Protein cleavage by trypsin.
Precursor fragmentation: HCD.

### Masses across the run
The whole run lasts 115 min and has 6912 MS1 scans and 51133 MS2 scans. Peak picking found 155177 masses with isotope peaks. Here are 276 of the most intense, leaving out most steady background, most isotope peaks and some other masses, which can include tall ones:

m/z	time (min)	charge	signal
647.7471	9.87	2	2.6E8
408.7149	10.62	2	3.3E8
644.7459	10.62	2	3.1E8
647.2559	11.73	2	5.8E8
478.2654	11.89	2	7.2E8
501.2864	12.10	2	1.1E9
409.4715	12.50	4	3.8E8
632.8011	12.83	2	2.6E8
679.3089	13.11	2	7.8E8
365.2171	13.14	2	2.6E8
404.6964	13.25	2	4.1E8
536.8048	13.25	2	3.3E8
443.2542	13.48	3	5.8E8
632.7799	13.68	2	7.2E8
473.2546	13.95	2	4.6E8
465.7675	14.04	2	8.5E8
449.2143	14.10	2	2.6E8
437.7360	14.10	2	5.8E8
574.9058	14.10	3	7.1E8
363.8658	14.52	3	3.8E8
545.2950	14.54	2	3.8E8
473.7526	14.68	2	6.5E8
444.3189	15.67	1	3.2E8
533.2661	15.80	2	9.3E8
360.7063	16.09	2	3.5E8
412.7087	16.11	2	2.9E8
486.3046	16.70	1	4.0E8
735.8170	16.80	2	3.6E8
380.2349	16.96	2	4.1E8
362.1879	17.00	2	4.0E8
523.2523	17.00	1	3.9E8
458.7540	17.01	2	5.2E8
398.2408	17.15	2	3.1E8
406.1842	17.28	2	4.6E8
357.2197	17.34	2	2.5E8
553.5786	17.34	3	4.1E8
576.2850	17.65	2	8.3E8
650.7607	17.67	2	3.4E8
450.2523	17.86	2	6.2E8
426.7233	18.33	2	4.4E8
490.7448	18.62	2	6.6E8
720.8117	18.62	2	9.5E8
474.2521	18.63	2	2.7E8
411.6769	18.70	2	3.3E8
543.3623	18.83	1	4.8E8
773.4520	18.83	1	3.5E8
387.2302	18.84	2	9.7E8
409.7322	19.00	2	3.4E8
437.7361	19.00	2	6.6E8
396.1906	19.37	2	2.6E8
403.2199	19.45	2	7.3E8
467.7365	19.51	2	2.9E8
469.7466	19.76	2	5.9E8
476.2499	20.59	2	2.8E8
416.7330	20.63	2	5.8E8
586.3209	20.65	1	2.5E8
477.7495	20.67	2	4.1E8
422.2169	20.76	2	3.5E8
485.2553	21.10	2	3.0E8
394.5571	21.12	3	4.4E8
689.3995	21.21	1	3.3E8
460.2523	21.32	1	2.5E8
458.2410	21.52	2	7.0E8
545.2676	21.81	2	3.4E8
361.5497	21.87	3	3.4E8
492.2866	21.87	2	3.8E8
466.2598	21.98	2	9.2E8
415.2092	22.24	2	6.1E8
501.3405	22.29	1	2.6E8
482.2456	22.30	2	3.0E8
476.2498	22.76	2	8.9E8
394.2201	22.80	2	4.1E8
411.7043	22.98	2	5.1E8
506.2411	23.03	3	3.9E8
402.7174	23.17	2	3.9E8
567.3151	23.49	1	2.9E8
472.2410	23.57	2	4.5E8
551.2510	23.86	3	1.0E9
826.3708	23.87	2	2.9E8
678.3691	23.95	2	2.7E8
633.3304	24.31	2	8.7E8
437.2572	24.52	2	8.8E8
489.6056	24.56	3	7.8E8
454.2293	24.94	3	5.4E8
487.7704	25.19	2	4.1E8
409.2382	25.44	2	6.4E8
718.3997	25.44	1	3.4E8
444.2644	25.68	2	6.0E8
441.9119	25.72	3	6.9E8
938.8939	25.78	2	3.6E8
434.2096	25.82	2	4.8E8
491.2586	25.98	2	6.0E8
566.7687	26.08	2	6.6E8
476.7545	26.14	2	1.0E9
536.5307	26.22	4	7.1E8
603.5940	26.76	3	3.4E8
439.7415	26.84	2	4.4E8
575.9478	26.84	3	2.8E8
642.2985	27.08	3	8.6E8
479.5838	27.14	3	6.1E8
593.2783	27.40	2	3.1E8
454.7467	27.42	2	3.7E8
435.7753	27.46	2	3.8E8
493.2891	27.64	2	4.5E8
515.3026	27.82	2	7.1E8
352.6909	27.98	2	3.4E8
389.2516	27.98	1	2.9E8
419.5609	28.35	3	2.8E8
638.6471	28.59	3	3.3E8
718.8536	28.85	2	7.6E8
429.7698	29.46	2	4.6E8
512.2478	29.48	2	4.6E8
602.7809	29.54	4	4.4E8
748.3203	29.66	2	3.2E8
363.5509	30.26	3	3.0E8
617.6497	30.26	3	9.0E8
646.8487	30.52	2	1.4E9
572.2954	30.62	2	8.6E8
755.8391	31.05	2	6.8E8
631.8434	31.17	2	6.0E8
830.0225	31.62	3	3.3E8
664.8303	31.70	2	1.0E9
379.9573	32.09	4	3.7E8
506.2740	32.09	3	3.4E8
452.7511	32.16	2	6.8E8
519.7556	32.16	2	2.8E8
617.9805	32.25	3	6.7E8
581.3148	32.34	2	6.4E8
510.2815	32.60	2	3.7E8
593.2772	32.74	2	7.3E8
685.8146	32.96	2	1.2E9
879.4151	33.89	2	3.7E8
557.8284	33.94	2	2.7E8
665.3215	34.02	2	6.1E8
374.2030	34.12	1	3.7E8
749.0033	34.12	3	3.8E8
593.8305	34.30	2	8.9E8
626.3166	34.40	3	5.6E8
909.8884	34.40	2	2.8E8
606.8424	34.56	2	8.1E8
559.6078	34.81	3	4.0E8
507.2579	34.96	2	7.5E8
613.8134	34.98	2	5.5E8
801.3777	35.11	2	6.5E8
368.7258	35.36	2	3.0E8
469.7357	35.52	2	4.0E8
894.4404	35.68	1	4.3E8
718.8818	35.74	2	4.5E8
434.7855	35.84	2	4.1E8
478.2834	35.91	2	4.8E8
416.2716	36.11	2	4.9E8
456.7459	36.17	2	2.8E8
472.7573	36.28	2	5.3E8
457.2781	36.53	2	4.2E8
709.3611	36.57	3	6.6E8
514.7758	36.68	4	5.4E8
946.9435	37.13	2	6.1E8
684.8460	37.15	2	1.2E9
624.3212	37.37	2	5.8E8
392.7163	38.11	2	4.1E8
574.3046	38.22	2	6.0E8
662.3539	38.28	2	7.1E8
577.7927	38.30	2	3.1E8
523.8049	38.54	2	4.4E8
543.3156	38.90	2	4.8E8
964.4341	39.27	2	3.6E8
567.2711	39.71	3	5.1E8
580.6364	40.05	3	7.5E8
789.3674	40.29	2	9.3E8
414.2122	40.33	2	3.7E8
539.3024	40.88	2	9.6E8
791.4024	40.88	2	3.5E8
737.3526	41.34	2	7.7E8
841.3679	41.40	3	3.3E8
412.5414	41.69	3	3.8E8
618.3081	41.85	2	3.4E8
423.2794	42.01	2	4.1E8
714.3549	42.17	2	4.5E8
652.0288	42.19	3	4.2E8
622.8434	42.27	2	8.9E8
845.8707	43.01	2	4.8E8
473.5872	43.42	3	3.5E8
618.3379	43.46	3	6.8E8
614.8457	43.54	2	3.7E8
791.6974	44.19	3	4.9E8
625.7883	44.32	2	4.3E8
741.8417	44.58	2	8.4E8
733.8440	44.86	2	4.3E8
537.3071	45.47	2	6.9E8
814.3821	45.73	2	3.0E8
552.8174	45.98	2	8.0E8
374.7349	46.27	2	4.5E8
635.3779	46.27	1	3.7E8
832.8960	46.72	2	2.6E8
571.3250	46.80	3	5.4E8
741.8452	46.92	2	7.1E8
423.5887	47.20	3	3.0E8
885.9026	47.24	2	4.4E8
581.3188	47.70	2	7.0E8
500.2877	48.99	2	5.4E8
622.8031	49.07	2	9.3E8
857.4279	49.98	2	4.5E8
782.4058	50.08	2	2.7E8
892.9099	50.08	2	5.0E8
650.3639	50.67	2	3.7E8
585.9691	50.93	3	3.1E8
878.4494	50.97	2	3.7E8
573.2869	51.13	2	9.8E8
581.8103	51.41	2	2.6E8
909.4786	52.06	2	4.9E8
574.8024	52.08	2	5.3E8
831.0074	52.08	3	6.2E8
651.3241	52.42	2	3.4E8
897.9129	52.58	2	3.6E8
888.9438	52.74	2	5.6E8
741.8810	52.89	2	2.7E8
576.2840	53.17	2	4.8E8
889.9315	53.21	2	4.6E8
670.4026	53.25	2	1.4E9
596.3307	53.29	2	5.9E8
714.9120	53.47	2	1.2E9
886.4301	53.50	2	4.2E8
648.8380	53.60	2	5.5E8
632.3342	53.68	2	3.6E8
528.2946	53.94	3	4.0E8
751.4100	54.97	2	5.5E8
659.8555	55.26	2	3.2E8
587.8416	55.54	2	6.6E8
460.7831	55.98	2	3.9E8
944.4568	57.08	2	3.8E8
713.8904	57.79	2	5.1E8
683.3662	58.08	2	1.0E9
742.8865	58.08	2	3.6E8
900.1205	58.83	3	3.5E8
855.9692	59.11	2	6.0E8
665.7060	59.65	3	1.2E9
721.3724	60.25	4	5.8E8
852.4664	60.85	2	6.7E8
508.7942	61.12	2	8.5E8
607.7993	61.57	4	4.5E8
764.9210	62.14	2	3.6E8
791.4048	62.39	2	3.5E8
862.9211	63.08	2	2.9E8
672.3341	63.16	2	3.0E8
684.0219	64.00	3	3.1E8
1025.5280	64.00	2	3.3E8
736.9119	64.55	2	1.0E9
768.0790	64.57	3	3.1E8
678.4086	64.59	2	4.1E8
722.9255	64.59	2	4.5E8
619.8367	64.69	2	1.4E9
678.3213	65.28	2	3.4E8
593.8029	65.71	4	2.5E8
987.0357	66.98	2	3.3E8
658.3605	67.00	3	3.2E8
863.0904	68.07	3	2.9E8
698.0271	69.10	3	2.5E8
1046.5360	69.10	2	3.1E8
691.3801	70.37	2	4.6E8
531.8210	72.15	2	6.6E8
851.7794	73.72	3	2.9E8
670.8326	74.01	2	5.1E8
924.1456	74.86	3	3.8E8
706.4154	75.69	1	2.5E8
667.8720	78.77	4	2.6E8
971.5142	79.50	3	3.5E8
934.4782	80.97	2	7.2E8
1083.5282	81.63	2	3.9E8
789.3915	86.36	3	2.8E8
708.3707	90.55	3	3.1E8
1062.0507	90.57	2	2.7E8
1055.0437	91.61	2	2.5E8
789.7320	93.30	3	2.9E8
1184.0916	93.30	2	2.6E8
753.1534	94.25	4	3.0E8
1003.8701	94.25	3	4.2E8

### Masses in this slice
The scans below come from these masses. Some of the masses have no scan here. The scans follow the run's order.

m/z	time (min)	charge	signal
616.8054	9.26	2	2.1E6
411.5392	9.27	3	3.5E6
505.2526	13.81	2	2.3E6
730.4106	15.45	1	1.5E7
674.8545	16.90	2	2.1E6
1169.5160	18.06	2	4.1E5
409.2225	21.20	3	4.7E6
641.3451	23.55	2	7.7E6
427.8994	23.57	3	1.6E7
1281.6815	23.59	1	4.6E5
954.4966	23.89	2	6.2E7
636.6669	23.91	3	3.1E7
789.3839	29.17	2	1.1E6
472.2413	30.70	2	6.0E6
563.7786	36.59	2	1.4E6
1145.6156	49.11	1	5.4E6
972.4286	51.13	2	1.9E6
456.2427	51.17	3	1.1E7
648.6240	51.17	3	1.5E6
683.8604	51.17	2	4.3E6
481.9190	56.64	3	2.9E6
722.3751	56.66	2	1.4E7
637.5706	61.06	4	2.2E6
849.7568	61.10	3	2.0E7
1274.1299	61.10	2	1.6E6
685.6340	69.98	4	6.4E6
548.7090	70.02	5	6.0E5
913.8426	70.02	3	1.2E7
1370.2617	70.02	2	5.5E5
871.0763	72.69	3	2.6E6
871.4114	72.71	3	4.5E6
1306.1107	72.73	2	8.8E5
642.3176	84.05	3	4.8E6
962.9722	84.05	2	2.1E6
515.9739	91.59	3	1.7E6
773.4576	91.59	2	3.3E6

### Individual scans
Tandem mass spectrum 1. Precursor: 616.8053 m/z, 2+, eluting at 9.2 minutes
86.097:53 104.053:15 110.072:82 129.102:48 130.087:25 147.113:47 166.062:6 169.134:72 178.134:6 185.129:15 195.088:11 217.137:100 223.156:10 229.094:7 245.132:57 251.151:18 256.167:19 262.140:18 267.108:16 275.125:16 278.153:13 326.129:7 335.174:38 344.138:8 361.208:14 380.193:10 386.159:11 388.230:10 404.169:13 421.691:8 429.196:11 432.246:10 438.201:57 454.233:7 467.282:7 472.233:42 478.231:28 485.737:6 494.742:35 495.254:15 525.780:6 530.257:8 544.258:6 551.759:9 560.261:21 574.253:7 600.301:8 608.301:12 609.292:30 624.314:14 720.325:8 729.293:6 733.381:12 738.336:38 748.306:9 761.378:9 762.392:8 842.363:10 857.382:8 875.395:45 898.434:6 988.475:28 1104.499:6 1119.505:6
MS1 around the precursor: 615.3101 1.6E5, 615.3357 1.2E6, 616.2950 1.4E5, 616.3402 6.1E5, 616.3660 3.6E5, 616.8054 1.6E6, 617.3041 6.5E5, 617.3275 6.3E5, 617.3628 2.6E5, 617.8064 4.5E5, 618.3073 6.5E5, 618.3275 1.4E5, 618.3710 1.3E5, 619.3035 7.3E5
Marked peaks: {"147.113": "y1 +K", "278.153": "y2 +M", "335.174": "y3 +G", "472.233": "y4 +H", "609.292": "y5 +H", "738.336": "y6 +E", "875.395": "y7 +H", "438.201": "y7++", "988.475": "y8 +L", "494.742": "y8++", "1119.505": "y9 +M", "560.261": "y9++", "245.132": "b2 +LM", "624.314": "b5 +LHE", "761.378": "b6 +H", "898.434": "b7 +H", "478.231": "b8++ +G", "129.102": "y1-H2O", "130.087": "y1-NH3", "720.325": "y6-H2O", "857.382": "y7-H2O", "429.196": "y7-H2O++", "485.737": "y8-H2O++", "217.137": "a2", "733.381": "a6", "195.088": "int HG", "223.156": "int LH-CO", "251.151": "int LH", "267.108": "int HE", "275.125": "int HH", "326.129": "int HGM", "380.193": "int LHE", "386.159": "int HEH-H2O", "404.169": "int HEH", "86.097": "L/I immonium", "104.053": "M immonium", "110.072": "H immonium"}
Sequence: LMLHEHHGMK [high]

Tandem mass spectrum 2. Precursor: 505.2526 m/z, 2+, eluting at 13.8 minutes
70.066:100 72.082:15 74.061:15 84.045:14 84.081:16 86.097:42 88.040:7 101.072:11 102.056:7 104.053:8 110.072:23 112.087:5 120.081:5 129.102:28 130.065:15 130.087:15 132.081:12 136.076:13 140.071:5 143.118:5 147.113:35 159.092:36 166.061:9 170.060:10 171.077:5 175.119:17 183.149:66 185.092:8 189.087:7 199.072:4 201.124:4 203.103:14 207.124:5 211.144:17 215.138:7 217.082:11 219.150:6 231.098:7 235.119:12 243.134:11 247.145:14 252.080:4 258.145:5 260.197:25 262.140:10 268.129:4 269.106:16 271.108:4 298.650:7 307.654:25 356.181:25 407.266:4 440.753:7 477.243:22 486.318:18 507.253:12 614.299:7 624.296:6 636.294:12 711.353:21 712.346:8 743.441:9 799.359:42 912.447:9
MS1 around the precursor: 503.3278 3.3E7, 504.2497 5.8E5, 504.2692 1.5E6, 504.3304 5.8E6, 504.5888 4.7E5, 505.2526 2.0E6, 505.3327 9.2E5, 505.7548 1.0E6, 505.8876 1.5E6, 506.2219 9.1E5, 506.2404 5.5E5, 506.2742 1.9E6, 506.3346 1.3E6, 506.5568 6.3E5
Marked peaks: {"175.119": "y1 +R", "507.253": "y5", "636.294": "y6 +E", "799.359": "y7 +Y", "912.447": "y8 +I", "211.144": "b2 +PI", "183.149": "a2", "70.066": "P immonium", "84.045": "E-H2O immonium", "86.097": "L/I immonium", "102.056": "E immonium", "112.087": "R-NH3 immonium", "136.076": "Y immonium"}
Sequence: PIYEASSSR [fairly high]

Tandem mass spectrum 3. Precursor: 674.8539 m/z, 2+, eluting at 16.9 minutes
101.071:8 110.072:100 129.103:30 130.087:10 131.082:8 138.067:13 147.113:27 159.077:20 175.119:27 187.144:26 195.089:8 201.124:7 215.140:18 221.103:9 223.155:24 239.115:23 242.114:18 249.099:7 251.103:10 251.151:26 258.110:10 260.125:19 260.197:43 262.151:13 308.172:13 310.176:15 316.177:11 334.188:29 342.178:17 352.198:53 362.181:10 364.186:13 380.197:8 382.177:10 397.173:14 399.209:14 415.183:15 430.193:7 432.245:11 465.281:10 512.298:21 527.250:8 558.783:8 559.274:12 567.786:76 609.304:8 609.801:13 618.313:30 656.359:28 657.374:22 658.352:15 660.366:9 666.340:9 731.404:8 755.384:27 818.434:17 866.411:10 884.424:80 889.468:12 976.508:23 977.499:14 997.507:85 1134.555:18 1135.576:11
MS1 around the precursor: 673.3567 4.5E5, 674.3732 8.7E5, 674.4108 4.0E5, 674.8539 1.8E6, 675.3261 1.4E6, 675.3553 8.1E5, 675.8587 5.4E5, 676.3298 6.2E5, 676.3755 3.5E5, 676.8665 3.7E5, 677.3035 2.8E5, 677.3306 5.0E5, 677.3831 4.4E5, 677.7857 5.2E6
Marked peaks: {"175.119": "y1 +R", "262.151": "y2 +S", "399.209": "y3 +H", "512.298": "y4 +L", "755.384": "y6 +NE", "884.424": "y7 +E", "997.507": "y8 +L", "1134.555": "y9 +H", "567.786": "y9++", "618.313": "y10++ +T", "215.140": "b2 +IT", "352.198": "b3 +H", "465.281": "b4 +L", "866.411": "y7-H2O", "558.783": "y9-H2O++", "559.274": "y9-NH3++", "609.304": "y10-H2O++", "609.801": "y10-NH3++", "334.188": "b3-H2O", "187.144": "a2", "666.340": "p-NH3++", "221.103": "int TH-H2O", "223.155": "int HL-CO", "239.115": "int TH", "251.151": "int HL", "110.072": "H immonium"}
Sequence: ITHLENELHSR [high]

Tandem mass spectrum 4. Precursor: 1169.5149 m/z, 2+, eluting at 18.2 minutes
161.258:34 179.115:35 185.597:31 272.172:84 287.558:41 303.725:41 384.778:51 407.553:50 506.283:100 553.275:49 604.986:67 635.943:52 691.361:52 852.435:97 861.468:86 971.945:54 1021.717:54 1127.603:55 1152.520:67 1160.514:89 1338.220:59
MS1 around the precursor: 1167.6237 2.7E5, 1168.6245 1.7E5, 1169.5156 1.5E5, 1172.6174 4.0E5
Marked peaks: {"272.172": "y2 +PR", "506.283": "y4 +PH", "691.361": "y6 +NA", "861.468": "y8 +AV", "1160.514": "p-NH3++"}
Sequence: ENTEGEYSGNEHEAVNAPHPR isolated at M+1 [low]

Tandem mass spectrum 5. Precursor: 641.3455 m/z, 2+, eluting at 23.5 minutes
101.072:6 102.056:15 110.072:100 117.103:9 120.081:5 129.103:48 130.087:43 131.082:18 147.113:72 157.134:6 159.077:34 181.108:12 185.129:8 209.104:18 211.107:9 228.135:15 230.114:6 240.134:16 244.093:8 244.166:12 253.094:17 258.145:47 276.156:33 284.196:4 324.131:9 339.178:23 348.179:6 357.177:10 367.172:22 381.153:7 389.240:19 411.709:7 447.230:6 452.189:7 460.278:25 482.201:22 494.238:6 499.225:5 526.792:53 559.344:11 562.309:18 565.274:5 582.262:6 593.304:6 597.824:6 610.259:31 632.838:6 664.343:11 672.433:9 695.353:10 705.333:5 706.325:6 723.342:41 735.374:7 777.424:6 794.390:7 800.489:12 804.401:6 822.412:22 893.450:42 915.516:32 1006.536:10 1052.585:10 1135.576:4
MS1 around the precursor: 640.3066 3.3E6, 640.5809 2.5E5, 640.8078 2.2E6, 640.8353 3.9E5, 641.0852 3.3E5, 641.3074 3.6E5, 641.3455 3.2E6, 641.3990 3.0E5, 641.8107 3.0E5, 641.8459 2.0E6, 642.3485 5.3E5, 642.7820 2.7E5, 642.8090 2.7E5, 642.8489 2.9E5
Marked peaks: {"147.113": "y1 +K", "276.156": "y2 +E", "389.240": "y3 +L", "460.278": "y4 +A", "559.344": "y5 +V", "672.433": "y6 +I", "800.489": "y7 +Q", "915.516": "y8 +D", "1052.585": "y9 +H", "526.792": "y9++", "562.309": "y10++ +A", "597.824": "y11++ +A", "159.077": "b2 +SA", "230.114": "b3 +A", "367.172": "b4 +H", "482.201": "b5 +D", "610.259": "b6 +Q", "723.342": "b7 +I", "822.412": "b8 +V", "411.709": "b8++", "893.450": "b9 +A", "447.230": "b9++", "1006.536": "b10 +L", "1135.576": "b11 +E", "129.103": "y1-H2O", "130.087": "y1-NH3", "258.145": "y2-H2O", "705.333": "b7-H2O", "804.401": "b8-H2O", "131.082": "a2", "339.178": "a4", "582.262": "a6", "695.353": "a7", "157.134": "int AL-CO", "181.108": "int AH-CO", "185.129": "int AL", "209.104": "int AH", "244.093": "int DQ", "253.094": "int HD", "284.196": "int IVA", "324.131": "int AHD", "357.177": "int DQI", "381.153": "int HDQ", "452.189": "int AHDQ", "494.238": "int HDQI", "101.072": "Q immonium", "102.056": "E immonium", "110.072": "H immonium"}
Sequence: SAAHDQIVALEK [high]

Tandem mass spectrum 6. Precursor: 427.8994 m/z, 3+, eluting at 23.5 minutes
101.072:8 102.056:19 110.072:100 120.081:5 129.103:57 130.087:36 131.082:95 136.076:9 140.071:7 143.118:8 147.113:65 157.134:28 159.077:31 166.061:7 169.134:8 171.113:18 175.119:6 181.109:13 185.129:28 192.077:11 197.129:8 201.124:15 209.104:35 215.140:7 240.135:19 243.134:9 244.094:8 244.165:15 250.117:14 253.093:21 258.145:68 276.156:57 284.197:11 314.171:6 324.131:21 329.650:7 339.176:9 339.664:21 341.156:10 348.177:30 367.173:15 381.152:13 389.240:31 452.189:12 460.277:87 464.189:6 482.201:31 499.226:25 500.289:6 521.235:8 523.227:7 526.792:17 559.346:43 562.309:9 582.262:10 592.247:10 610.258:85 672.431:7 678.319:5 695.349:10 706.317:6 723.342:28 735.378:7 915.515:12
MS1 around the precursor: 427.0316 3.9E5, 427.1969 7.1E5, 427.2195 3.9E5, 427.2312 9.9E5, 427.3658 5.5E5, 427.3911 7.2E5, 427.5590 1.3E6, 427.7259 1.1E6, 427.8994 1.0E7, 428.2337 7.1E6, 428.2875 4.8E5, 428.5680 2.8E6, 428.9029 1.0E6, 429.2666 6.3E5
The same neutral mass as scan 5, in a different charge state and at about the same time. Shared peaks include scan 5's y2, y3, y4, y5, y6, y8, y9++ and y10++.
Marked peaks: {"147.113": "y1 +K", "276.156": "y2 +E", "389.240": "y3 +L", "460.277": "y4 +A", "559.346": "y5 +V", "672.431": "y6 +I", "915.515": "y8 +DQ", "526.792": "y9++ +H", "562.309": "y10++ +A", "159.077": "b2 +SA", "367.173": "b4 +AH", "482.201": "b5 +D", "610.258": "b6 +Q", "723.342": "b7 +I", "129.103": "y1-H2O", "130.087": "y1-NH3", "258.145": "y2-H2O", "464.189": "b5-H2O", "592.247": "b6-H2O", "706.317": "b7-NH3", "131.082": "a2", "339.176": "a4", "582.262": "a6", "695.349": "a7", "143.118": "int VA-CO", "157.134": "int AL-CO", "171.113": "int VA", "181.109": "int AH-CO", "185.129": "int AL", "209.104": "int AH", "215.140": "int LE-CO", "243.134": "int LE", "244.094": "int DQ", "253.093": "int HD", "284.197": "int IVA", "314.171": "int ALE", "324.131": "int AHD", "381.152": "int HDQ", "452.189": "int AHDQ", "101.072": "Q immonium", "102.056": "E immonium", "110.072": "H immonium"}
Sequence: SAAHDQIVALEK [high]

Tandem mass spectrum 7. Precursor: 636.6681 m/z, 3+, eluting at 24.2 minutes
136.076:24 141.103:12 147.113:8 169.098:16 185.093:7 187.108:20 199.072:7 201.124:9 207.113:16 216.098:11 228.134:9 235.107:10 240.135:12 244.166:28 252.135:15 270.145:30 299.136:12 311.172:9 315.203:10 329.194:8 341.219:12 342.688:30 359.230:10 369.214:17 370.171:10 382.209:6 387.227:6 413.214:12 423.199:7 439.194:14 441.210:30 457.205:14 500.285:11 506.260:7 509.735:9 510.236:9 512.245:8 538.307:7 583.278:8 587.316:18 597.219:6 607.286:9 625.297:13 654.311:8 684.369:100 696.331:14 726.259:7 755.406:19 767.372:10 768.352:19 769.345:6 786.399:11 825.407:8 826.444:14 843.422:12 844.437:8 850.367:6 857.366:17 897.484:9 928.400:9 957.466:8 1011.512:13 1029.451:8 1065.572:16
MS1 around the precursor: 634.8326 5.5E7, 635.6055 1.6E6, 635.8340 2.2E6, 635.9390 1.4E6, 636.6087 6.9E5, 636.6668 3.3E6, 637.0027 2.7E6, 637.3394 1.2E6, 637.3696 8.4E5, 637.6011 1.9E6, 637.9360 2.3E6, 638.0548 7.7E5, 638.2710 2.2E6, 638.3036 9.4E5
Marked peaks: {"147.113": "y1 +K", "244.166": "y2 +P", "315.203": "y3 +A", "500.285": "y6 +GGA", "587.316": "y7 +S", "684.369": "y8 +P", "342.688": "y8++", "755.406": "y9 +A", "826.444": "y10 +A", "897.484": "y11 +A", "1065.572": "y13 +PA", "201.124": "b2 +LS", "387.227": "b4 +SV", "843.422": "b10", "1011.512": "b12 +PA", "270.145": "b3-H2O", "369.214": "b4-H2O", "825.407": "b10-H2O", "359.230": "a4", "141.103": "int AP-CO", "169.098": "int AP", "185.093": "int PS", "187.108": "int SV", "216.098": "int GSA", "240.135": "int APA", "299.136": "int PSGG", "311.172": "int APAA", "370.171": "int PSGGA", "382.209": "int PAAAA", "441.210": "int PSGGAA", "457.205": "int PSGGSA"}
Sequence: LSSVPSGGSAPAAAAPSGGAAPK [high]

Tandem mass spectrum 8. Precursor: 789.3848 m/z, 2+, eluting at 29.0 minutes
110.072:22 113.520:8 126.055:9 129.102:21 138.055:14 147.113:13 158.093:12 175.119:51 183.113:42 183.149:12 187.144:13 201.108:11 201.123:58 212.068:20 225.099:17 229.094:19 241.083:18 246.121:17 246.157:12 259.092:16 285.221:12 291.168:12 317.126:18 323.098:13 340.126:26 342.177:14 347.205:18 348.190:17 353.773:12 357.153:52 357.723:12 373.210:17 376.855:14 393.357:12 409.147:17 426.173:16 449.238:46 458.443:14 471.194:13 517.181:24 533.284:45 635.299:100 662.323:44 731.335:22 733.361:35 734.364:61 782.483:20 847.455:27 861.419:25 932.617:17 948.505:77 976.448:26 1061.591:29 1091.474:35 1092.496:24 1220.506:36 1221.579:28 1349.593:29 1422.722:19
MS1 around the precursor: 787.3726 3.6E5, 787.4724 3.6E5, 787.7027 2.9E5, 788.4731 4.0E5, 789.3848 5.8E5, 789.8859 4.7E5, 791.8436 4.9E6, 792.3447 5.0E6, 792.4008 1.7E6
Marked peaks: {"147.113": "y1 +K", "291.168": "y3 +SG", "348.190": "y4 +G", "449.238": "y5 +T", "635.299": "y7 +GE", "734.364": "y8 +V", "847.455": "y9 +L", "948.505": "y10 +T", "1061.591": "y11 +I", "229.094": "b2 +NN", "357.153": "b3 +Q", "517.181": "b4 +C(cam)", "129.102": "y1-H2O", "212.068": "b2-NH3", "340.126": "b3-NH3"}
Sequence: NNQC(cam)ITLVGETGSGK [high]

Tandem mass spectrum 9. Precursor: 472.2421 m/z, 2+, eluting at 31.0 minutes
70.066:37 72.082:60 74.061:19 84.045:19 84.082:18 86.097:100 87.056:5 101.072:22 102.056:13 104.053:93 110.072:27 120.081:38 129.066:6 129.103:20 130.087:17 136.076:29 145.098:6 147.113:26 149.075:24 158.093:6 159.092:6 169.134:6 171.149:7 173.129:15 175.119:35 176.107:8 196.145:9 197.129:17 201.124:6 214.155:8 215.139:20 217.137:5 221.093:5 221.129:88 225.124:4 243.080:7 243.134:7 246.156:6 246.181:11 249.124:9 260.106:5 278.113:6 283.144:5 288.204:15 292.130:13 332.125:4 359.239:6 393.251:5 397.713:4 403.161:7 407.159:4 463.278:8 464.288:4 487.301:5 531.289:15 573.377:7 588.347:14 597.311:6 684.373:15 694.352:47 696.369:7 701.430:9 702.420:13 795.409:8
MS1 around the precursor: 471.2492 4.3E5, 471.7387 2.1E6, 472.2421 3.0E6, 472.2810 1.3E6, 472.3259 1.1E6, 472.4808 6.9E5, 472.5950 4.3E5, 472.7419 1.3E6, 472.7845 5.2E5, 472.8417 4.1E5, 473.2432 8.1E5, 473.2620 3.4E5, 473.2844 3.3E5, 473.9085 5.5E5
Marked peaks: {"147.113": "y1 +K", "246.181": "y2 +V", "393.251": "y3 +F", "464.288": "y4 +A", "684.373": "y6 +GY", "260.106": "b2 +MQ", "129.103": "y1-H2O", "130.087": "y1-NH3", "795.409": "y7-NH3", "243.080": "b2-NH3", "292.130": "int GYA", "72.082": "V immonium", "84.045": "Q-NH3 immonium", "84.082": "K-NH3 immonium", "101.072": "Q immonium", "104.053": "M immonium", "120.081": "F immonium", "136.076": "Y immonium"}
Sequence: MQGYAFVK [high]

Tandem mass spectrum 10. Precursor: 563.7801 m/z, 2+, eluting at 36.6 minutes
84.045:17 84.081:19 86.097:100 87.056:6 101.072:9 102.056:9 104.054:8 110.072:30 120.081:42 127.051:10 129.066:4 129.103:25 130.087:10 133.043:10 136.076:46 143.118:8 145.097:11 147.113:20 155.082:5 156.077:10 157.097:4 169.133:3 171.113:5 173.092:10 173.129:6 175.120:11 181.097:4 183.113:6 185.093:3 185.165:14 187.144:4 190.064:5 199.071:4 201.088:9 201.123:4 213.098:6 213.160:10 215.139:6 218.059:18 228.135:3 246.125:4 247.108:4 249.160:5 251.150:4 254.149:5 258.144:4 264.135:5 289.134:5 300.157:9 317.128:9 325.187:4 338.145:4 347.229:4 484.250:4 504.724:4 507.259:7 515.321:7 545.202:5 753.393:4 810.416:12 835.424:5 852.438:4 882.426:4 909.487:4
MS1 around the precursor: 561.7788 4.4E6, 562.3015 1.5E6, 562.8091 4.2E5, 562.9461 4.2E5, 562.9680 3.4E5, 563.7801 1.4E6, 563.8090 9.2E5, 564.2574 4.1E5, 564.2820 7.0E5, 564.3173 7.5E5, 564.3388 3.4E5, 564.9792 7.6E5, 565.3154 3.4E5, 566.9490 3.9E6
Marked peaks: {"147.113": "y1 +K", "347.229": "y3 +SI", "507.259": "y4 +C(cam)", "753.393": "y6 +FV", "810.416": "y7 +G", "909.487": "y8 +V", "218.059": "b2 +C(cam)G", "317.128": "b3 +V", "129.103": "y1-H2O", "130.087": "y1-NH3", "133.043": "a1", "190.064": "a2", "289.134": "a3", "84.081": "K-NH3 immonium", "86.097": "L/I immonium", "120.081": "F immonium"}
Sequence: C(cam)GVGFVC(cam)SIK [fairly high]

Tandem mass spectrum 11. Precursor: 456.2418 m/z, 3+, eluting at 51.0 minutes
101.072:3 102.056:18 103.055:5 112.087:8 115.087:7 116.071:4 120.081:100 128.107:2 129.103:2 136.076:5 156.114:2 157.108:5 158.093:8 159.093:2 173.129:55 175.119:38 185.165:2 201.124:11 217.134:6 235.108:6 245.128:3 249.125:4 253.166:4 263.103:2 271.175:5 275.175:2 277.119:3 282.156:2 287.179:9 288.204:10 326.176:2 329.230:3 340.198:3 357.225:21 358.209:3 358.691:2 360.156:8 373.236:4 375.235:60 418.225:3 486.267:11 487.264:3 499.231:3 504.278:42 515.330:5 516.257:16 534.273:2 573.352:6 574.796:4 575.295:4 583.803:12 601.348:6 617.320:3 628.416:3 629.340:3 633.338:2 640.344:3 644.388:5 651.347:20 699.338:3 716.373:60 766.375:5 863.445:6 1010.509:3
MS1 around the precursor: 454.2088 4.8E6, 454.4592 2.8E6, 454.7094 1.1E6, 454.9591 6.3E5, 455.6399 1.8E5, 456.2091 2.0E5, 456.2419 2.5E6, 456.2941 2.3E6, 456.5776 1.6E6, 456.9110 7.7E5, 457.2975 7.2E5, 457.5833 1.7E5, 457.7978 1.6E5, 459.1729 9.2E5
Marked peaks: {"175.119": "y1 +R", "288.204": "y2 +I", "375.235": "y3 +S", "504.278": "y4 +E", "651.347": "y5 +F", "326.176": "y5++", "766.375": "y6 +D", "583.803": "y9++ +RPF", "640.344": "y10++ +L", "201.124": "b2 +SL", "357.225": "b3 +R", "601.348": "b5 +PF", "716.373": "b6 +D", "358.691": "b6++", "863.445": "b7 +F", "157.108": "y1-H2O", "158.093": "y1-NH3", "271.175": "y2-NH3", "358.209": "y3-NH3", "486.267": "y4-H2O", "633.338": "y5-H2O", "574.796": "y9-H2O++", "575.295": "y9-NH3++", "340.198": "b3-NH3", "173.129": "a2", "329.230": "a3", "573.352": "a5", "217.134": "int PF-CO", "235.108": "int FD-CO", "245.128": "int PF", "249.125": "int FE-CO", "263.103": "int FD", "277.119": "int FE", "360.156": "int PFD", "516.257": "int RPFD", "102.056": "E immonium", "112.087": "R-NH3 immonium", "120.081": "F immonium"}
Sequence: SLRPFDFESIR [high]

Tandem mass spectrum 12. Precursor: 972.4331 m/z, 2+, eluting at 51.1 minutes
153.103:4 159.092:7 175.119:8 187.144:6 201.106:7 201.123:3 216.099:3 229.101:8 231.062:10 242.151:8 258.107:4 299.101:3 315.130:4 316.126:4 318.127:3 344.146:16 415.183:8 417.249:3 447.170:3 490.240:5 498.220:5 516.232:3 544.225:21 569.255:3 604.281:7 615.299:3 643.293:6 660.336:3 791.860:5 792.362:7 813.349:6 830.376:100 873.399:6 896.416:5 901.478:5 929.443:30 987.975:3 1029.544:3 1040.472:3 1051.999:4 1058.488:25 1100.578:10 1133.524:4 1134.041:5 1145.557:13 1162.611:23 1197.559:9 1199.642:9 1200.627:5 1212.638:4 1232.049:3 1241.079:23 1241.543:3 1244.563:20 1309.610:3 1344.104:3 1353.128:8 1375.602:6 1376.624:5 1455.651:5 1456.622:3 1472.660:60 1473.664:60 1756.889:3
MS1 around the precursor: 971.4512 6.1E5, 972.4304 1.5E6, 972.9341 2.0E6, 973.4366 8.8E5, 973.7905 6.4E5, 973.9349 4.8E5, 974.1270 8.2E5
Marked peaks: {"175.119": "y1 +R", "490.240": "y5", "604.281": "y6 +N", "830.376": "y8 +PE", "929.443": "y9 +V", "1058.488": "y10 +E", "1244.563": "y11 +W", "1375.602": "y12 +M", "1472.660": "y13 +P", "231.062": "b2 +DD", "344.146": "b3 +I", "569.255": "b5 +QP", "813.349": "y8-NH3", "1040.472": "y10-H2O", "791.860": "y14-H2O++", "201.106": "int PM-CO", "229.101": "int PM", "242.151": "int IQ", "316.126": "int NSN", "318.127": "int MW", "415.183": "int PMW", "447.170": "int MWE", "544.225": "int PMWE", "643.293": "int PMWEV", "159.092": "W immonium", "792.362": "y14-H2O++ isotope", "1473.664": "y13 isotope"}
Sequence: DDIQPMWEVPENSNGGR [high]

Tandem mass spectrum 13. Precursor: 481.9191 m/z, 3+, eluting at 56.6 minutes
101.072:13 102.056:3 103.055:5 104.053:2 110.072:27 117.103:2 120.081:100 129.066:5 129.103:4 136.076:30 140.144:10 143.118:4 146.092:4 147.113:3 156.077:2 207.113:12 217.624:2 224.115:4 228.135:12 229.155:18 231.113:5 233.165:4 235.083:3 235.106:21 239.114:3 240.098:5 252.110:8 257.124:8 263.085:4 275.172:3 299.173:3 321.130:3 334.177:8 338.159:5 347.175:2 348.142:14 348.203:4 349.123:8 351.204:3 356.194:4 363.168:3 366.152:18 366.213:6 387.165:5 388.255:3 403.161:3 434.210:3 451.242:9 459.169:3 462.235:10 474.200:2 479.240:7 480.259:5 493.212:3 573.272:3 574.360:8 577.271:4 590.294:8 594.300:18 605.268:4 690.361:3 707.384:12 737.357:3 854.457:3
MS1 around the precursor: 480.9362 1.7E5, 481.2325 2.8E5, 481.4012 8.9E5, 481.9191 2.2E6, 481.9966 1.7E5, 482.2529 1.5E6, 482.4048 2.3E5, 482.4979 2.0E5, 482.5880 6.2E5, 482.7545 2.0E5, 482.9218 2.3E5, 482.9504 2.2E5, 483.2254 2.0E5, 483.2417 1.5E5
Marked peaks: {"229.155": "y2 +PL", "366.213": "y3 +H", "480.259": "y4 +N", "594.300": "y5 +N", "707.384": "y6 +L", "854.457": "y7 +F", "235.106": "b2 +YA", "334.177": "b3 +V", "462.235": "b4 +Q", "590.294": "b5 +Q", "737.357": "b6 +F", "348.203": "y3-H2O", "577.271": "y5-NH3", "690.361": "y6-NH3", "573.272": "b5-NH3", "207.113": "a2", "224.115": "int NH-CO", "228.135": "int VQ", "252.110": "int NH", "257.124": "int QQ", "299.173": "int AVQ", "356.194": "int VQQ", "366.152": "int NNH", "479.240": "int LNNH", "101.072": "Q immonium", "110.072": "H immonium", "120.081": "F immonium", "136.076": "Y immonium"}
Sequence: YAVQQFLNNHPL [high]

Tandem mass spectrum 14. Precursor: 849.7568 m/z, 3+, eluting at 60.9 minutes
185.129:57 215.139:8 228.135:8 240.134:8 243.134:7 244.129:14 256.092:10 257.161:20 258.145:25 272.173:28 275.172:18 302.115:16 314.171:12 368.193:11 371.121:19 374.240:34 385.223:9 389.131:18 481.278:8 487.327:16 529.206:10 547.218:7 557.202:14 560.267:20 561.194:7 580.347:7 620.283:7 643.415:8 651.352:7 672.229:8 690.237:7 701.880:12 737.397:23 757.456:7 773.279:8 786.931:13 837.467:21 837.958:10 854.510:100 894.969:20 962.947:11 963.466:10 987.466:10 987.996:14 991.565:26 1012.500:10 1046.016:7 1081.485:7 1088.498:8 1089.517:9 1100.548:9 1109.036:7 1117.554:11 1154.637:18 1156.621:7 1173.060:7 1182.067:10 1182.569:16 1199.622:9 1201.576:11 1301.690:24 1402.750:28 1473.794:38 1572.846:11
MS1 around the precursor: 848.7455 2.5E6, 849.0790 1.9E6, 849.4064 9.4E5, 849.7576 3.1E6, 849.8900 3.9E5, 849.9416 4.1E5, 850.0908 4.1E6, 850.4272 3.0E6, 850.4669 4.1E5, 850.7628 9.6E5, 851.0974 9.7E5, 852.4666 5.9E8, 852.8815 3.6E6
Marked peaks: {"275.172": "y2 +QK", "374.240": "y3 +V", "487.327": "y4 +I", "643.415": "y6 +GV", "757.456": "y7 +N", "854.510": "y8 +P", "991.565": "y9 +H", "1154.637": "y10 +Y", "1301.690": "y11 +F", "651.352": "y11++", "1402.750": "y12 +T", "701.880": "y12++", "1473.794": "y13 +A", "737.397": "y13++", "1572.846": "y14 +V", "786.931": "y14++", "837.467": "y15++ +T", "894.969": "y16++ +D", "987.996": "y17++ +W", "1117.554": "y20++ +GSD", "1182.067": "y21++ +E", "185.129": "b2 +AI", "314.171": "b3 +E", "257.161": "y2-H2O", "258.145": "y2-NH3", "1109.036": "y20-NH3++", "1173.060": "y21-H2O++", "215.139": "int IE-CO", "228.135": "int VQ", "243.134": "int IE", "302.115": "int DW", "368.193": "int PNGV", "389.131": "int EGSD", "481.278": "int PNGVI", "580.347": "int PNGVIV", "1182.569": "y21++ isotope"}
Sequence: AIEGSDWDTVATFYHPNGVIVQK [high]

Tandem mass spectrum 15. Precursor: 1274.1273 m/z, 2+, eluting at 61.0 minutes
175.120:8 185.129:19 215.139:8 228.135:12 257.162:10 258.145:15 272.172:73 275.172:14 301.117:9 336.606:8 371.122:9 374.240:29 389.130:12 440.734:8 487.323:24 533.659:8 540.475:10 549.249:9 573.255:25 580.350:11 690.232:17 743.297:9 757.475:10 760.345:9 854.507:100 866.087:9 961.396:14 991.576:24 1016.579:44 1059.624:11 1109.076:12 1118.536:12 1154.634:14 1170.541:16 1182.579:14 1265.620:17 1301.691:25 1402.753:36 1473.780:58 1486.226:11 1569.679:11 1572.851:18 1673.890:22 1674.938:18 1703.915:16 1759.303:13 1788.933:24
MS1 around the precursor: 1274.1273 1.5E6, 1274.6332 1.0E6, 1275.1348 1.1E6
Same neutral mass as scan 14, in a different charge state and at about the same time. Recurring here: scan 14's y4, y8, y9, y10, y11, y12, y13 and y14.
Marked peaks: {"275.172": "y2 +QK", "374.240": "y3 +V", "487.323": "y4 +I", "854.507": "y8", "991.576": "y9 +H", "1154.634": "y10 +Y", "1301.691": "y11 +F", "1402.753": "y12 +T", "1473.780": "y13 +A", "1572.851": "y14 +V", "1673.890": "y15 +T", "1788.933": "y16 +D", "185.129": "b2 +AI", "573.255": "b6", "257.162": "y2-H2O", "258.145": "y2-NH3", "1265.620": "p-NH3++", "228.135": "int VQ", "389.130": "int EGSD", "549.249": "int TFYH", "580.350": "int PNGVIV"}
Sequence: AIEGSDWDTVATFYHPNGVIVQK [high]

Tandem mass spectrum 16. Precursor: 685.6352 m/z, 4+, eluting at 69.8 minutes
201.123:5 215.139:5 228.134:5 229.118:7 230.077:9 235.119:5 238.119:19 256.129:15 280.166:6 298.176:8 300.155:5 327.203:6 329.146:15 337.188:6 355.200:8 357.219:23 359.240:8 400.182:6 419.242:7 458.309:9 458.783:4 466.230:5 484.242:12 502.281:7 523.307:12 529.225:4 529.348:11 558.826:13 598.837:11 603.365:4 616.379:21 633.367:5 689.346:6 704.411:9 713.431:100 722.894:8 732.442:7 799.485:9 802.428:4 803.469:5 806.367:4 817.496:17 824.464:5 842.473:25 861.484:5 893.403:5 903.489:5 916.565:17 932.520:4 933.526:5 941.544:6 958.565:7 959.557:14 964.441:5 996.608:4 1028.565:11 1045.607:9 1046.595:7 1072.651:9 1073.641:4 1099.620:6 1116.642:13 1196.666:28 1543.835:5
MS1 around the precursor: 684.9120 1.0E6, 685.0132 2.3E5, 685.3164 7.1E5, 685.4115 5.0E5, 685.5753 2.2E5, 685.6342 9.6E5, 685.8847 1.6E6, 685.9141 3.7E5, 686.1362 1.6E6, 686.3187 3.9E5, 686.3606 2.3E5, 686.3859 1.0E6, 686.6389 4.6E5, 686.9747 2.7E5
Marked peaks: {"359.240": "y3 +ALR", "458.309": "y4 +V", "529.348": "y5 +A", "616.379": "y6 +S", "713.431": "y7 +P", "357.219": "y7++", "842.473": "y8 +E", "941.544": "y9 +V", "1099.620": "y11 +AS", "1196.666": "y12 +P", "598.837": "y12++", "419.242": "b4", "603.365": "b6 +LA", "704.411": "b7 +T", "817.496": "b8 +L", "916.565": "b9 +V", "458.783": "b9++", "1045.607": "b10 +E", "523.307": "b10++", "1116.642": "b11 +A", "558.826": "b11++", "722.894": "b14++ +VND", "824.464": "y8-H2O", "799.485": "b8-H2O", "201.123": "int VE-CO", "215.139": "int TL", "229.118": "int VE", "230.077": "int ND", "235.119": "int PH", "238.119": "int PAS-H2O", "256.129": "int PAS", "300.155": "int VEA", "329.146": "int VND", "355.200": "int VPAS", "400.182": "int AVND", "484.242": "int PASVE"}
Sequence: IAPHLATLVEAVNDVPASVEPSAVALR [high]

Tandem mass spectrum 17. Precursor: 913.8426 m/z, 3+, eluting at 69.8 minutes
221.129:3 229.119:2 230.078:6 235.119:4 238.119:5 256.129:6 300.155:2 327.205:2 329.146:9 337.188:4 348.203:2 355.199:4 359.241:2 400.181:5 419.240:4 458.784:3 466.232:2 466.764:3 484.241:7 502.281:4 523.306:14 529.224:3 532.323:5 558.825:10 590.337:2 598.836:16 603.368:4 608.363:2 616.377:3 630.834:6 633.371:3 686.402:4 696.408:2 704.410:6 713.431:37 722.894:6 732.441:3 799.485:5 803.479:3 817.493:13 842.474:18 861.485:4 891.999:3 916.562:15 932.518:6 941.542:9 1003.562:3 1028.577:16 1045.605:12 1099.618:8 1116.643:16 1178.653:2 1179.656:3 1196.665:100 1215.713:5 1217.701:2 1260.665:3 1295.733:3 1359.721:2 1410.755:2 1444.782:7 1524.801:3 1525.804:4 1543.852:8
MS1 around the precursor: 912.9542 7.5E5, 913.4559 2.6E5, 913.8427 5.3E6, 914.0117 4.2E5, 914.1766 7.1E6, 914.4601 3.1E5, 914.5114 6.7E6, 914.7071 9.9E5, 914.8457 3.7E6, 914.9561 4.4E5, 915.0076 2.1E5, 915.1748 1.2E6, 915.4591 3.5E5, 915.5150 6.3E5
Same neutral mass as scan 16, in a different charge state and at about the same time. Shared peaks include that scan's y3, y6, y7, y8, y9, y11, y12 and y12++.
Marked peaks: {"359.241": "y3 +ALR", "616.377": "y6 +SAV", "713.431": "y7 +P", "842.474": "y8 +E", "941.542": "y9 +V", "1028.577": "y10 +S", "1099.618": "y11 +A", "1196.665": "y12 +P", "598.836": "y12++", "1295.733": "y13 +V", "1410.755": "y14 +D", "1524.801": "y15 +N", "419.240": "b4", "532.323": "b5 +L", "704.410": "b7 +AT", "817.493": "b8 +L", "916.562": "b9 +V", "458.784": "b9++", "1045.605": "b10 +E", "523.306": "b10++", "1116.643": "b11 +A", "558.825": "b11++", "1215.713": "b12 +V", "608.363": "b12++", "1444.782": "b14 +ND", "722.894": "b14++", "1543.852": "b15 +V", "696.408": "y7-NH3", "1178.653": "y12-H2O", "686.402": "b7-H2O", "799.485": "b8-H2O", "229.119": "int VE", "230.078": "int ND", "235.119": "int PH", "238.119": "int PAS-H2O", "256.129": "int PAS", "300.155": "int VEA", "329.146": "int VND", "348.203": "int PHL", "355.199": "int VPAS", "400.181": "int AVND", "484.241": "int PASVE", "633.371": "int PHLATL", "1179.656": "y12-H2O isotope", "1525.804": "y15 isotope"}
Sequence: IAPHLATLVEAVNDVPASVEPSAVALR [high]

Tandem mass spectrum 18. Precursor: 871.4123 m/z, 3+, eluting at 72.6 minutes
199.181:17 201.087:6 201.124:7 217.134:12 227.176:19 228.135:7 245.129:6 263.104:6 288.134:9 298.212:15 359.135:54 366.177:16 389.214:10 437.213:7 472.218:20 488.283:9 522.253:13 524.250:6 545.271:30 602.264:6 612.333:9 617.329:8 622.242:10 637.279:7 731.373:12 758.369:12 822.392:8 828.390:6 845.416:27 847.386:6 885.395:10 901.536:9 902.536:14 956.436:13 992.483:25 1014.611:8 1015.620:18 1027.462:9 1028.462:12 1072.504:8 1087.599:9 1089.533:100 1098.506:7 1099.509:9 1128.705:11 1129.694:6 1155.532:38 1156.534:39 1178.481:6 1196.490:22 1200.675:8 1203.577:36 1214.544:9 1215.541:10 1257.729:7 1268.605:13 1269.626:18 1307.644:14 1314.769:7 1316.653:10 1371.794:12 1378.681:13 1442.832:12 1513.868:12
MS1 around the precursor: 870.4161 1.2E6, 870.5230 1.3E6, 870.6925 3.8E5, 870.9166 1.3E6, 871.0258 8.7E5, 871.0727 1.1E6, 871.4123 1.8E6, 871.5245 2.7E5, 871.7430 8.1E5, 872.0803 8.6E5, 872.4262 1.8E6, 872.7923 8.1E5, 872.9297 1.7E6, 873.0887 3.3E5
Marked peaks: {"389.214": "y3 +VDR", "488.283": "y4 +V", "617.329": "y5 +E", "731.373": "y6 +N", "845.416": "y7 +N", "992.483": "y8 +F", "1089.533": "y9 +P", "545.271": "y9++", "1203.577": "y10 +N", "1316.653": "y11 +L", "288.134": "b2 +WT", "1196.490": "b11", "828.390": "y7-NH3", "1072.504": "y9-NH3", "1178.481": "b11-H2O"}
Sequence: WTASETGNSFDVLNPFNNEVVDR isolated at M+1 [high]

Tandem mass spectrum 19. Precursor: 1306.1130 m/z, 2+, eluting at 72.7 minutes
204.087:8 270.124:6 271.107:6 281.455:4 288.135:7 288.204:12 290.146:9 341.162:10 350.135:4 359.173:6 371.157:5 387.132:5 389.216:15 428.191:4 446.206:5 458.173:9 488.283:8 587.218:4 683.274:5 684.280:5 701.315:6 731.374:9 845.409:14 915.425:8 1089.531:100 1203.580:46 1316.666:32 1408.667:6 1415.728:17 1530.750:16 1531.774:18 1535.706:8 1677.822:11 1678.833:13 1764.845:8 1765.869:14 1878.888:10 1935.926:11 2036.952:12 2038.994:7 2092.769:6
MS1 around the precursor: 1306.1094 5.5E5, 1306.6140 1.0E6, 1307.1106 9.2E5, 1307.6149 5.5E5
Marked peaks: {"290.146": "y2 +DR", "389.216": "y3 +V", "488.283": "y4 +V", "731.374": "y6 +NE", "845.409": "y7 +N", "1089.531": "y9 +PF", "1203.580": "y10 +N", "1316.666": "y11 +L", "1415.728": "y12 +V", "1530.750": "y13 +D", "1677.822": "y14 +F", "1764.845": "y15 +S", "1878.888": "y16 +N", "1935.926": "y17 +G", "2036.952": "y18 +T", "288.135": "b2 +WT", "359.173": "b3 +A", "446.206": "b4 +S", "270.124": "b2-H2O", "341.162": "b3-H2O", "428.191": "b4-H2O", "350.135": "int SFD", "1678.833": "y14 isotope"}
Sequence: WTASETGNSFDVLNPFNNEVVDR [high]

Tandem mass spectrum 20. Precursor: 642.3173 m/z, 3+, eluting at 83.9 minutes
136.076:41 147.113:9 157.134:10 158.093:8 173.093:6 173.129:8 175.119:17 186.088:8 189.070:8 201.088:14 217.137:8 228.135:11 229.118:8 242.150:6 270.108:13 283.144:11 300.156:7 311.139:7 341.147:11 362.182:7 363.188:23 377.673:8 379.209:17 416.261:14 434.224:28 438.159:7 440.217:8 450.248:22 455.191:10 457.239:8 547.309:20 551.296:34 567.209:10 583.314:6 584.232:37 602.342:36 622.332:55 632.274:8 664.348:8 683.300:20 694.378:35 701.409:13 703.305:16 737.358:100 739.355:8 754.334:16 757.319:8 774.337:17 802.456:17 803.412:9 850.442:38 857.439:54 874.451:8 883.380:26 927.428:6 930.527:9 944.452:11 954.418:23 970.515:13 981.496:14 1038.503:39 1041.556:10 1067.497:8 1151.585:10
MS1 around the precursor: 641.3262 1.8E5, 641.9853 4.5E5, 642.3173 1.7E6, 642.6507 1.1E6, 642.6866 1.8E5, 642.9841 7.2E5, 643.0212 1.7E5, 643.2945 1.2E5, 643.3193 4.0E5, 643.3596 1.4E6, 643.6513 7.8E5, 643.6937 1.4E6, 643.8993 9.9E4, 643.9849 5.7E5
Marked peaks: {"175.119": "y1 +R", "379.209": "y3 +GF", "450.248": "y4 +A", "551.296": "y5 +T", "622.332": "y6 +A", "737.358": "y7 +D", "850.442": "y8 +I", "981.496": "y9 +M", "1038.503": "y10 +G", "1151.585": "y11 +I", "632.274": "b6", "703.305": "b7 +A", "774.337": "b8 +A", "944.452": "b10 +IG", "158.093": "y1-NH3", "362.182": "y3-NH3", "757.319": "b8-NH3", "927.428": "b10-NH3", "242.150": "int AIG", "300.156": "int IDA"}
Sequence: MDTGLNAAIGMIDATAGFR [high]

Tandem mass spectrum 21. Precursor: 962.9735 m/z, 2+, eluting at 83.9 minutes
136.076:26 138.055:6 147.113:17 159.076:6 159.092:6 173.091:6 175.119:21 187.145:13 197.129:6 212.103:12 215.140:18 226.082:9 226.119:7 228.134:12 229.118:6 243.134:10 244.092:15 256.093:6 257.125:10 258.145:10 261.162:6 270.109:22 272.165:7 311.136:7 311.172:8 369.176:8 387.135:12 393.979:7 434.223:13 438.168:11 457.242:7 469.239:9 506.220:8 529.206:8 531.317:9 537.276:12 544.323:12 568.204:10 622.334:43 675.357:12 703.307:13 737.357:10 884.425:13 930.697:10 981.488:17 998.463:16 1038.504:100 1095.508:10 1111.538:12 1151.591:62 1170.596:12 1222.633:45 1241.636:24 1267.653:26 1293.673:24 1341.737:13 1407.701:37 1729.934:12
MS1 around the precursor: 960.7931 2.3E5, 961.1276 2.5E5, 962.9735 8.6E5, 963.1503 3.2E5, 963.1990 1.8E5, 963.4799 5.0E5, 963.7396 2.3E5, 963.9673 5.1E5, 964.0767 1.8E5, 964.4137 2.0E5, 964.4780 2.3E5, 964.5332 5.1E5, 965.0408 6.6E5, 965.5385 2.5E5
The same neutral mass as scan 20, in a different charge state and at about the same time. Shared peaks include that scan's b7, y1, y6, y7, y9, y10 and y11.
Marked peaks: {"175.119": "y1 +R", "622.334": "y6", "737.357": "y7 +D", "981.488": "y9 +MI", "1038.504": "y10 +G", "1151.591": "y11 +I", "1222.633": "y12 +A", "1293.673": "y13 +A", "1407.701": "y14 +N", "703.307": "b7", "387.135": "b4-H2O", "159.076": "int TG", "173.091": "int AT", "228.134": "int LN", "229.118": "int ID", "257.125": "int NAA"}
Sequence: MDTGLNAAIGMIDATAGFR [high]

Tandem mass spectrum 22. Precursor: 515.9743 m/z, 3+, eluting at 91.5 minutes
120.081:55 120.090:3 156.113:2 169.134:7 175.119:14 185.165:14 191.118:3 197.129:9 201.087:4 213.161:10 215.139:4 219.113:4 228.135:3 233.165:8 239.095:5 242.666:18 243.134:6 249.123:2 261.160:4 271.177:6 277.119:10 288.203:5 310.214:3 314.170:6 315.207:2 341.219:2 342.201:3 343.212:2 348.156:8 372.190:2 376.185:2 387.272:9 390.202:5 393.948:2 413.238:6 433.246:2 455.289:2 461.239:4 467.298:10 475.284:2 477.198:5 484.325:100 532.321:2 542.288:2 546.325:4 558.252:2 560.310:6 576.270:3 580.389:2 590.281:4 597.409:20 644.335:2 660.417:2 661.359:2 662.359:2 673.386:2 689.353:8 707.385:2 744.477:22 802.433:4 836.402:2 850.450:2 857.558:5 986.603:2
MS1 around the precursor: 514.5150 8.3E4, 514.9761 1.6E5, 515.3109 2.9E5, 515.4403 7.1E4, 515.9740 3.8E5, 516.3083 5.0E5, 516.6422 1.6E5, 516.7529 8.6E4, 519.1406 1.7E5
Marked peaks: {"175.119": "y1 +R", "288.203": "y2 +I", "387.272": "y3 +V", "484.325": "y4 +P", "242.666": "y4++", "597.409": "y5 +L", "744.477": "y6 +F", "857.558": "y7 +I", "986.603": "y8 +E", "213.161": "b2 +VL", "342.201": "b3 +E", "413.238": "b4 +A", "560.310": "b5 +F", "689.353": "b6 +E", "802.433": "b7 +I", "271.177": "y2-NH3", "467.298": "y4-NH3", "580.389": "y5-NH3", "185.165": "a2", "661.359": "a6", "169.134": "int PV-CO", "191.118": "int AF-CO", "197.129": "int PV", "201.087": "int EA", "215.139": "int LE-CO", "219.113": "int AF", "233.165": "int IF-CO", "243.134": "int LE", "249.123": "int FE-CO", "261.160": "int IF", "277.119": "int FE", "310.214": "int LPV", "314.170": "int LEA", "348.156": "int EAF", "372.190": "int FEI-H2O", "390.202": "int FEI", "461.239": "int LEAF", "477.198": "int EAFE", "120.081": "F immonium"}
Sequence: VLEAFEIFLPVIR [high]

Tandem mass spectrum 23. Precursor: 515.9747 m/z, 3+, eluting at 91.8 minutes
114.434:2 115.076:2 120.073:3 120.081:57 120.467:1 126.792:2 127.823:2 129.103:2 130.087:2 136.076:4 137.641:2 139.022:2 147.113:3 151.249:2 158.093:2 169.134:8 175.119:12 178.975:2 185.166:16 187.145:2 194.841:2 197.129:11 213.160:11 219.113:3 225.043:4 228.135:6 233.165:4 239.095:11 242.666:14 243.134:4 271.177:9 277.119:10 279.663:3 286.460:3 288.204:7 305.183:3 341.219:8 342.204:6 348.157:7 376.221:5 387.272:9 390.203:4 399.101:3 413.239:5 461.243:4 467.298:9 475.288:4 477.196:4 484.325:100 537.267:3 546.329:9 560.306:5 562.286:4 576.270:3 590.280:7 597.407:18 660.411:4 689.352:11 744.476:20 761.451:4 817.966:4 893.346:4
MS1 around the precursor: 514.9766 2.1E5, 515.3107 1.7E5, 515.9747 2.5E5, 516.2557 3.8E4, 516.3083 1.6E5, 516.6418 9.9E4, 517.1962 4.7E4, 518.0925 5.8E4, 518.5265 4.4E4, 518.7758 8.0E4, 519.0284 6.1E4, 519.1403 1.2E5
The same precursor as scan 22 and at about the same time. The peaks in common include scan 22's b6, y1, y2, y3, y4, y4++, y5 and y6.
Marked peaks: {"175.119": "y1 +R", "288.204": "y2 +I", "387.272": "y3 +V", "484.325": "y4 +P", "242.666": "y4++", "597.407": "y5 +L", "744.476": "y6 +F", "213.160": "b2 +VL", "342.204": "b3 +E", "413.239": "b4 +A", "560.306": "b5 +F", "689.352": "b6 +E", "158.093": "y1-NH3", "271.177": "y2-NH3", "467.298": "y4-NH3", "185.166": "a2", "169.134": "int PV-CO", "197.129": "int PV", "219.113": "int AF", "243.134": "int LE", "277.119": "int FE", "348.157": "int EAF", "390.203": "int FEI", "461.243": "int LEAF", "477.196": "int EAFE", "537.267": "int FEIF", "120.081": "F immonium"}
Sequence: VLEAFEIFLPVIR [high]
Probable co-eluting peptide: VQLVIETTLAVAGTK (3+), giving y1 147.113, b2 228.135, y3 305.183, b3 341.219, y4 376.221, y5 475.288

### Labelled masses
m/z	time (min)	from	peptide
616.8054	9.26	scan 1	LMLHEHHGMK
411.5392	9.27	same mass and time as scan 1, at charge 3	LMLHEHHGMK
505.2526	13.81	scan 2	PIYEASSSR
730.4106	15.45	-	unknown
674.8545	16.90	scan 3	ITHLENELHSR
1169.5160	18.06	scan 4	ENTEGEYSGNEHEAVNAPHPR isolated at M+1 (uncertain)
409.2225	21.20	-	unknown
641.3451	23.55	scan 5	SAAHDQIVALEK
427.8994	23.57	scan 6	SAAHDQIVALEK
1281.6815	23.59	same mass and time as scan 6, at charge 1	SAAHDQIVALEK
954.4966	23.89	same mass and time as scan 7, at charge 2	LSSVPSGGSAPAAAAPSGGAAPK
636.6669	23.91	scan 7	LSSVPSGGSAPAAAAPSGGAAPK
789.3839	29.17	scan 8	NNQC(cam)ITLVGETGSGK
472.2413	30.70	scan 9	MQGYAFVK
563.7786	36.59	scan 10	C(cam)GVGFVC(cam)SIK
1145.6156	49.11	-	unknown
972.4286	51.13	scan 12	DDIQPMWEVPENSNGGR
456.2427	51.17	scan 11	SLRPFDFESIR
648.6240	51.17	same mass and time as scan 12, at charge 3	DDIQPMWEVPENSNGGR
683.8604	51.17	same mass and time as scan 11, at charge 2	SLRPFDFESIR
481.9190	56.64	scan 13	YAVQQFLNNHPL
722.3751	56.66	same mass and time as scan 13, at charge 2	YAVQQFLNNHPL
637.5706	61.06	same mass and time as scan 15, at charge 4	AIEGSDWDTVATFYHPNGVIVQK
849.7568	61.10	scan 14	AIEGSDWDTVATFYHPNGVIVQK
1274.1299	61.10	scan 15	AIEGSDWDTVATFYHPNGVIVQK
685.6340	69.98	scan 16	IAPHLATLVEAVNDVPASVEPSAVALR
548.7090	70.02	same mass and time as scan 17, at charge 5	IAPHLATLVEAVNDVPASVEPSAVALR
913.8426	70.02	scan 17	IAPHLATLVEAVNDVPASVEPSAVALR
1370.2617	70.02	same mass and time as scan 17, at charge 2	IAPHLATLVEAVNDVPASVEPSAVALR
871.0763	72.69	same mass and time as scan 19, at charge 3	WTASETGNSFDVLNPFNNEVVDR
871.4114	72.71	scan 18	WTASETGNSFDVLNPFNNEVVDR isolated at M+1
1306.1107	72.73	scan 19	WTASETGNSFDVLNPFNNEVVDR
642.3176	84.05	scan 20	MDTGLNAAIGMIDATAGFR
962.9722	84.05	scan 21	MDTGLNAAIGMIDATAGFR
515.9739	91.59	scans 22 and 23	VLEAFEIFLPVIR
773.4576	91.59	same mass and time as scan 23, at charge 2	VLEAFEIFLPVIR